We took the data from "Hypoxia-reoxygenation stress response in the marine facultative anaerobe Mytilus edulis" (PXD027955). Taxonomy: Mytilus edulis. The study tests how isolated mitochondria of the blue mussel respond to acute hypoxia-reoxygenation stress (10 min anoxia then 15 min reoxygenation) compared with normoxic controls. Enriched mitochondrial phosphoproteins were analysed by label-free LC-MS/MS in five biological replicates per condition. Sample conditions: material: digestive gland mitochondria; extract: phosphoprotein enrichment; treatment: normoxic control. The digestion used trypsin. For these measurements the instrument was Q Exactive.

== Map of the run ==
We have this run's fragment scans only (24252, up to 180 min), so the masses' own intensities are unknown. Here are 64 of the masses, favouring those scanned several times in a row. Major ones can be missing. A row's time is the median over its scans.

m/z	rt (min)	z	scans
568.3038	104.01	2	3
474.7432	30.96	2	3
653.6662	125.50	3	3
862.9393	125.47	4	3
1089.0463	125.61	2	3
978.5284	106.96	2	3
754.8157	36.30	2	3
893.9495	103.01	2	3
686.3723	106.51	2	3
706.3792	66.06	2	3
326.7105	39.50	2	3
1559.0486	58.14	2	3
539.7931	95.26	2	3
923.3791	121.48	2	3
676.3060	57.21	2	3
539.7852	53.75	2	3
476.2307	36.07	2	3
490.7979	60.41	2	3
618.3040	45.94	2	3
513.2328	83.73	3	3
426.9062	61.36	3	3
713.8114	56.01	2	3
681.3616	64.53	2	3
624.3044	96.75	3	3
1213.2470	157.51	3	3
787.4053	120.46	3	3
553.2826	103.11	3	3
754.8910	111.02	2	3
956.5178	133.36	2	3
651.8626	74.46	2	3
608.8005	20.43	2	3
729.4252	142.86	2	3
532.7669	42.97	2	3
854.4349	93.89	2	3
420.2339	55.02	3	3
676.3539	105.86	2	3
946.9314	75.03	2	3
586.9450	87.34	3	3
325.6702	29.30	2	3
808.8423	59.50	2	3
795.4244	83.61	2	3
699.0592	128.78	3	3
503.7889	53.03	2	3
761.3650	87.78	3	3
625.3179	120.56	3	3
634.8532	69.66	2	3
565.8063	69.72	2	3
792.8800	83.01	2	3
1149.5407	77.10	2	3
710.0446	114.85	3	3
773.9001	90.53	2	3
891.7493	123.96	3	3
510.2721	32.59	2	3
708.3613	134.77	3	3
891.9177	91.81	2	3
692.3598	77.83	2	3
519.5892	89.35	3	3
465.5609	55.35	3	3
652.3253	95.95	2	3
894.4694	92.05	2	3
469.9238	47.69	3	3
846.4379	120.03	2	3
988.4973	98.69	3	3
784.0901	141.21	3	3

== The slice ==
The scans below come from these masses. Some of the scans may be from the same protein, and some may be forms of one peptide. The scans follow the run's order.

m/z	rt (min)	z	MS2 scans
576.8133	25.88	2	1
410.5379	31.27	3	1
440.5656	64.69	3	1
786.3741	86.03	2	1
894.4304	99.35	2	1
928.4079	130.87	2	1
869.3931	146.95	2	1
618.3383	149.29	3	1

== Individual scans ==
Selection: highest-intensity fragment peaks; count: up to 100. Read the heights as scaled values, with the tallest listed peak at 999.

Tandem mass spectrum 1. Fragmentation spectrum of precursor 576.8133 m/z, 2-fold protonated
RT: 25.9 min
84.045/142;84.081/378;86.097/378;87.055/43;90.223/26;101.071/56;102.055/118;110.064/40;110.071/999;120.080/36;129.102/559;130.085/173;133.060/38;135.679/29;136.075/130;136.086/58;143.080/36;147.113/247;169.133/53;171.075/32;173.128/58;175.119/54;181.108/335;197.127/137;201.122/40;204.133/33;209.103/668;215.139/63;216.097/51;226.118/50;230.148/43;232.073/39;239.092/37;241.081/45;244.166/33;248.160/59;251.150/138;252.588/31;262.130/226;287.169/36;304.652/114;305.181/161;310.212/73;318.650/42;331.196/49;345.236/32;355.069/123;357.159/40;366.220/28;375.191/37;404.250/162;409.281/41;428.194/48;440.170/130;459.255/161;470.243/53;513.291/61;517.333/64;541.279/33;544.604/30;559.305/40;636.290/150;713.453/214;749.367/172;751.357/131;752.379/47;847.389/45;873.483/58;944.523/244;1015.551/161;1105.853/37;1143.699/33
Top hit: HAAC[+57.0215]PVLVGTK, probability 99%
Fragment matches:
ion	m/z
H immonium	110.071
b_2+	209.103
y_1-H2O+	129.102
L/I immonium	86.097
K-NH3 immonium	84.081
a_2+	181.108
y_1+	147.113
y_9+	944.523
b_3-H2O+	262.130
y_7+	713.453
y_1-NH3+	130.085
b_7+	749.367
y_4+	404.250
y_10+	1015.551
y_3+	305.181
b_6+	636.290
internal-PV	197.127
b_4+	440.170
internal-PVL	310.212
y_5+	517.333
y_2+	248.160
y_8+	873.483
internal-C[+57.0215]PVL	470.243
internal-PV-CO	169.133
internal-AC[+57.0215]PV	428.194
y_2-H2O+	230.148
b_6++	318.650
internal-PVLV	409.281
internal-C[+57.0215]PV	357.159
internal-AC[+57.0215]	232.073
b_7++	375.191
internal-AA	143.080
y_3-H2O+	287.169

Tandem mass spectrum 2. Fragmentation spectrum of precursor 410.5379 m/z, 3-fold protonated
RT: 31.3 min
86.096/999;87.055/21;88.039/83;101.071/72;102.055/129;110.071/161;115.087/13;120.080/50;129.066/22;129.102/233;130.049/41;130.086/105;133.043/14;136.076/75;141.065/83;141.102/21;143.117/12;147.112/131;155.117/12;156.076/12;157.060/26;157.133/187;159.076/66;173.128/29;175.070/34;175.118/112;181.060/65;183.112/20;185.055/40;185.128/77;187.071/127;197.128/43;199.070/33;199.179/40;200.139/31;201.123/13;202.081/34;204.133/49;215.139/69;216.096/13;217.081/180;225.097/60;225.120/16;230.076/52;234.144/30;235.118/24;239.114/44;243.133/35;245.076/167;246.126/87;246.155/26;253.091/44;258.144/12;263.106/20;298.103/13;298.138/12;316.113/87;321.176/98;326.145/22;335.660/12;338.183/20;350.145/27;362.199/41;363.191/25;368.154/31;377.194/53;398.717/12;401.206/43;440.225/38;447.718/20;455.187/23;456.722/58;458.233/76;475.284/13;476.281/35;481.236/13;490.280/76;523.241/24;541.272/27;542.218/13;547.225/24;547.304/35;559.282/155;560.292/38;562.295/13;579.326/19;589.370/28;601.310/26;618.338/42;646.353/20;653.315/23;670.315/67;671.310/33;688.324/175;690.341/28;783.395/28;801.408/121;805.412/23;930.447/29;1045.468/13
Top hit: LADELETHSSK, probability 99%
Fragment matches:
ion	m/z
L/I immonium	86.096
y_1-H2O+	129.102
a_2+	157.133
internal-DE-CO	217.081
y_6+	688.324
internal-DE	245.076
H immonium	110.071
y_5+	559.282
y_1+	147.112
E immonium	102.055
internal-AD	187.071
y_7+	801.408
y_1-NH3+	130.086
y_3+	321.176
internal-ADE	316.113
D immonium	88.039
b_2+	185.128
y_4+	458.233
internal-EL-CO	215.139
y_6-H2O+	670.315
internal-AD-CO	159.076
internal-HS	225.097
y_8-H2O++	456.722
internal-TH	239.114
y_7++	401.206
y_4-H2O+	440.225
internal-EL	243.133
internal-SS	175.070
internal-ETH	368.154
y_2+	234.144
y_8+	930.447
y_7-H2O+	783.395
y_5-H2O+	541.272
internal-ETH-H2O	350.145
internal-SS-H2O	157.060
y_9++	523.241
b_6-H2O+	653.315
internal-ETHS	455.187
internal-THS	326.145
internal-LETH	481.236
internal-ADE-H2O	298.103
y_9+	1045.468
y_6-H2O++	335.660

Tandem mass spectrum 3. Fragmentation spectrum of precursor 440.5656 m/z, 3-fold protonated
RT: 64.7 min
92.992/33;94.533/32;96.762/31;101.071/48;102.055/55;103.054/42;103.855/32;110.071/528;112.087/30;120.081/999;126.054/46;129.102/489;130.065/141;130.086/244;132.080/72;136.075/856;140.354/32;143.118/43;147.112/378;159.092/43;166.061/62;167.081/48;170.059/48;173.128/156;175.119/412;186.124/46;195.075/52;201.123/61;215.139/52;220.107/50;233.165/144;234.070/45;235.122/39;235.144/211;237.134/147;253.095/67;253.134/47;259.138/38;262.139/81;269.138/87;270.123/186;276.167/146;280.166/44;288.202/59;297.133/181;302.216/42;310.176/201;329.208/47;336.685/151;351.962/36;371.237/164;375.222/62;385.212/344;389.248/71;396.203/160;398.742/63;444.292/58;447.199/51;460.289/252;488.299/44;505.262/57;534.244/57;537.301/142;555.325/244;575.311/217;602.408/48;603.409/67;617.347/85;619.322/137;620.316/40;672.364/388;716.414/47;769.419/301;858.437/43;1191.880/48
Top hit: QWVHPPDALTR, probability 99%
Fragment matches:
ion	m/z
H immonium	110.071
y_1+	175.119
y_6+	672.364
y_7++	385.212
y_7+	769.419
y_4+	460.289
y_5+	575.311
b_2-H2O+	297.133
y_3-H2O+	371.237
b_3-H2O+	396.203
y_6++	336.685
y_2+	276.167
y_3+	389.248
b_4-NH3+	534.244
internal-HPPD	447.199
a_1+	101.071
y_3-H2O++	186.124
W immonium	159.092
y_2-NH3+	259.138
R-NH3 immonium	112.087

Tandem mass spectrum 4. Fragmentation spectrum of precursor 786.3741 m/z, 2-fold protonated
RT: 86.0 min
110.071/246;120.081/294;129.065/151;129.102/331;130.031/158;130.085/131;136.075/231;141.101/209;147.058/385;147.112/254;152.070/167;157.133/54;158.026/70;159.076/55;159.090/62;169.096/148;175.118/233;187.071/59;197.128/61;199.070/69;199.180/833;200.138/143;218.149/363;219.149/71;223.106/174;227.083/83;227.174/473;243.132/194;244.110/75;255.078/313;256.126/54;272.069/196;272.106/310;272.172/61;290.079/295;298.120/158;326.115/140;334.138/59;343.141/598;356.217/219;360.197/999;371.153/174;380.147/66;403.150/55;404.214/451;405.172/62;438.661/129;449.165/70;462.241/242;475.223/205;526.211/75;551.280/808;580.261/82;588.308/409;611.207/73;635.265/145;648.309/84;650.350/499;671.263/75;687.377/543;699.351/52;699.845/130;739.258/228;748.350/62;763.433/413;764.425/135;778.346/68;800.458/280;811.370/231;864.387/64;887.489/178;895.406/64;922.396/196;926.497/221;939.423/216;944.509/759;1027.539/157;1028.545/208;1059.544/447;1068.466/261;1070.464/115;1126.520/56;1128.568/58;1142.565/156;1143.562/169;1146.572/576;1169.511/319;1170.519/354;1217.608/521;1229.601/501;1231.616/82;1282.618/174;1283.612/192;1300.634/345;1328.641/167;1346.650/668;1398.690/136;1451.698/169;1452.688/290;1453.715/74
Top hit: C[+71.0371]PASDTYIVFGEAK, probability 90%
Fragment matches:
ion	m/z
y_5+	551.280
b_3+	343.141
y_11+	1229.601
y_6+	650.350
y_4+	404.214
y_7+	763.433
a_1+	147.058
y_2+	218.149
y_12+	1300.634
y_1-H2O+	129.102
b_2+	272.106
F immonium	120.081
y_1+	147.112
Y immonium	136.075
y_8+	926.497
b_8+	922.396
y_12-NH3+	1283.612
internal-PASD	371.153
y_12-H2O+	1282.618
y_10+ iso1	1143.562
y_9+	1027.539
y_10+	1142.565
internal-PASDTY	635.265
y_2-H2O+	200.138
y_1-NH3+	130.085
a_2+	244.110
internal-DTY	380.147
internal-FGE	334.138
internal-PAS	256.126
y_13++	699.351

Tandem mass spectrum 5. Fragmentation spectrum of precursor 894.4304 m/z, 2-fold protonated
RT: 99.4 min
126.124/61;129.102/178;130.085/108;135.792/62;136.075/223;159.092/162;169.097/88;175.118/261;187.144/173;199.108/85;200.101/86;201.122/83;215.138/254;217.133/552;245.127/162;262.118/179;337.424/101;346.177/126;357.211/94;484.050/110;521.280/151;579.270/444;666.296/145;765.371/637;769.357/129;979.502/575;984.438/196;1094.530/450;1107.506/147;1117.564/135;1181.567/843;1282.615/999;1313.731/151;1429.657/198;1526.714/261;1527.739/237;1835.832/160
Top hit: FNPFTSDTLSVSSTER, probability 99%
Fragment matches:
ion	m/z
y_12+	1282.615
y_11+	1181.567
y_7+	765.371
y_9+	979.502
internal-PF-CO	217.133
y_10+	1094.530
y_5+	579.270
y_14+	1526.714
y_1+	175.118
internal-TL	215.138
b_2+	262.118
internal-TL-CO	187.144
internal-PF	245.127
internal-PFT	346.177
internal-LS	201.122

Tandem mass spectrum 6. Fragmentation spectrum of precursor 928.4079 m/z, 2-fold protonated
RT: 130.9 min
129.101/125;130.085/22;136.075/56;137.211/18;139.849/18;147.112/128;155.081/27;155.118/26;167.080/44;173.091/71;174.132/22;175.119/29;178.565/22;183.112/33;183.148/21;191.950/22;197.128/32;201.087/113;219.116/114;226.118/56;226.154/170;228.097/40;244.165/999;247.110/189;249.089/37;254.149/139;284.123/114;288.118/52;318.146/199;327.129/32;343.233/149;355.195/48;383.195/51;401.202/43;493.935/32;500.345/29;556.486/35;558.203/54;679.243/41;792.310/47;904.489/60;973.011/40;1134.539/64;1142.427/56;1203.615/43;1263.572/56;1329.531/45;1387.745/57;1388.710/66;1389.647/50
Top hit: no confident match

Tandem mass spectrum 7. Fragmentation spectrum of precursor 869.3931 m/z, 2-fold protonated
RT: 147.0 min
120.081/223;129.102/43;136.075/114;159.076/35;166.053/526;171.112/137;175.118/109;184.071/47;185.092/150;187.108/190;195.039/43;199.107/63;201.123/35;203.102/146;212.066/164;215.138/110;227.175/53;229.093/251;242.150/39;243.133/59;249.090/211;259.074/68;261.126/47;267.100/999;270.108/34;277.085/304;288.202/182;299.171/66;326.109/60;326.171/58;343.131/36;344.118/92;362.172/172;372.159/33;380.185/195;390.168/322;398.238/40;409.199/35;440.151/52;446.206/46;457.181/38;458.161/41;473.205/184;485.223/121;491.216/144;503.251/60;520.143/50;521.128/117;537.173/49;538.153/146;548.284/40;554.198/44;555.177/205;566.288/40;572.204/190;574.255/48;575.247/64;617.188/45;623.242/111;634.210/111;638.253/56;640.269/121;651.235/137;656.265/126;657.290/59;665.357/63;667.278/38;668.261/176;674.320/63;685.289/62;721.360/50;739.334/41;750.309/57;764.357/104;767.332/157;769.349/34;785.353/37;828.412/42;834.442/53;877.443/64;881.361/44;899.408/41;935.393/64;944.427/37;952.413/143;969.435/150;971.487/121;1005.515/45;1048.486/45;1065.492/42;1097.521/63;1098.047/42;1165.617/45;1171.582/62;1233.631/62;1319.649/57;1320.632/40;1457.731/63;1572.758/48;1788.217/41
Top hit: NNNNDIVNAIM[+15.9949]ELTM[+15.9949], probability 99%
Fragment matches:
ion	m/z
y_2+	267.100
y_1+	166.053
internal-IM[+15.9949]E	390.168
internal-M[+15.9949]E	277.085
b_2+	229.093
y_2-H2O+	249.090
b_5-NH3+	555.177
y_3+	380.185
b_5+	572.204
b_6-NH3+	668.261
y_3-H2O+	362.172
b_2-NH3+	212.066
b_7-NH3+	767.332
b_9+	969.435
y_2-CH4SO+	203.102
y_4-H2O+	491.216
b_9-NH3+	952.413
y_5+	656.265
internal-LT	215.138
internal-NND	344.118
internal-M[+15.9949]E-H2O	259.074
internal-NAI	299.171
b_6+	685.289
b_3-NH3+	326.109
internal-IM[+15.9949]EL	503.251
a_6+	657.290
internal-EL	243.133
y_5-H2O+	638.253
b_4-NH3+	440.151
internal-IM[+15.9949]	261.126
internal-NAIM[+15.9949]	446.206
b_5-H2O+	554.198
b_8-NH3+	881.361
b_10-NH3+	1065.492
internal-NNND	458.161
internal-IVNA	398.238
b_4+	457.181
b_6-H2O+	667.278
b_3+	343.131
y_6+	769.349
internal-IM[+15.9949]E-H2O	372.159

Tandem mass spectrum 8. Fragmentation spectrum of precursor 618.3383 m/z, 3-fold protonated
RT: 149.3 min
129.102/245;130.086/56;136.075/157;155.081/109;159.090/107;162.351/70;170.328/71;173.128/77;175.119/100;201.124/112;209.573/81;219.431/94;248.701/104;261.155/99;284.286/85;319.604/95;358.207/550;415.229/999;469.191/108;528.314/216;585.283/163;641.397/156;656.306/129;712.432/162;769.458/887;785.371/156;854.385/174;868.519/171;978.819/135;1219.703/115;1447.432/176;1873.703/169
Top hit: QDLEVAESIVGAILGPGGK, probability 99%
Fragment matches:
ion	m/z
y_5+	415.229
y_9+	769.458
y_4+	358.207
y_1-H2O+	129.102
y_6+	528.314
b_8-H2O+	854.385
y_10+	868.519
b_5+	585.283
y_8+	712.432
y_7+	641.397
b_7+	785.371
internal-SI	201.124
internal-GP	155.081
b_4-NH3+	469.191
y_3+	261.155
internal-SI-CO	173.128
y_1-NH3+	130.086

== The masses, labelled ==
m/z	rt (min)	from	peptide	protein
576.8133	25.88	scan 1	HAAC[+57.0215]PVLVGTK	procollagen-proline 4-dioxygenase (A0A8S3S615)
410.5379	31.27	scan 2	LADELETHSSK	procollagen-proline 4-dioxygenase (A0A8S3S615)
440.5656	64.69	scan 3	QWVHPPDALTR	GULP1 (A0A8S3T6E8)
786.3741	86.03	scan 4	C[+71.0371]PASDTYIVFGEAK	EGD2 (A0A8S3RTF5)
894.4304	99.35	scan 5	FNPFTSDTLSVSSTER	GULP1 (A0A8S3T6E8)
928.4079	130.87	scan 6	no label	-
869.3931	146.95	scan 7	NNNNDIVNAIM[+15.9949]ELTM[+15.9949]	EGD2 (A0A8S3RTF5)
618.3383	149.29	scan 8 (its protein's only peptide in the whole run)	QDLEVAESIVGAILGPGGK	NOVA (A0A8S3SXV9) (rests on one peptide)

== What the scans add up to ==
- Scans 1 and 2: 2 peptides of procollagen-proline 4-dioxygenase (MEDL_30226, A0A8S3S615). These scans cover residues 59-69 and 552-562 of its 586 residues.
- Scans 3 and 5: 2 peptides of GULP1 (MEDL_40030, A0A8S3T6E8). These scans cover residues 79-89 and 374-389 of its 420 residues.
- Scans 4 and 7: 2 peptides of EGD2 (MEDL_24135, A0A8S3RTF5). These scans cover residues 174-187 and 264-278 of its 278 residues.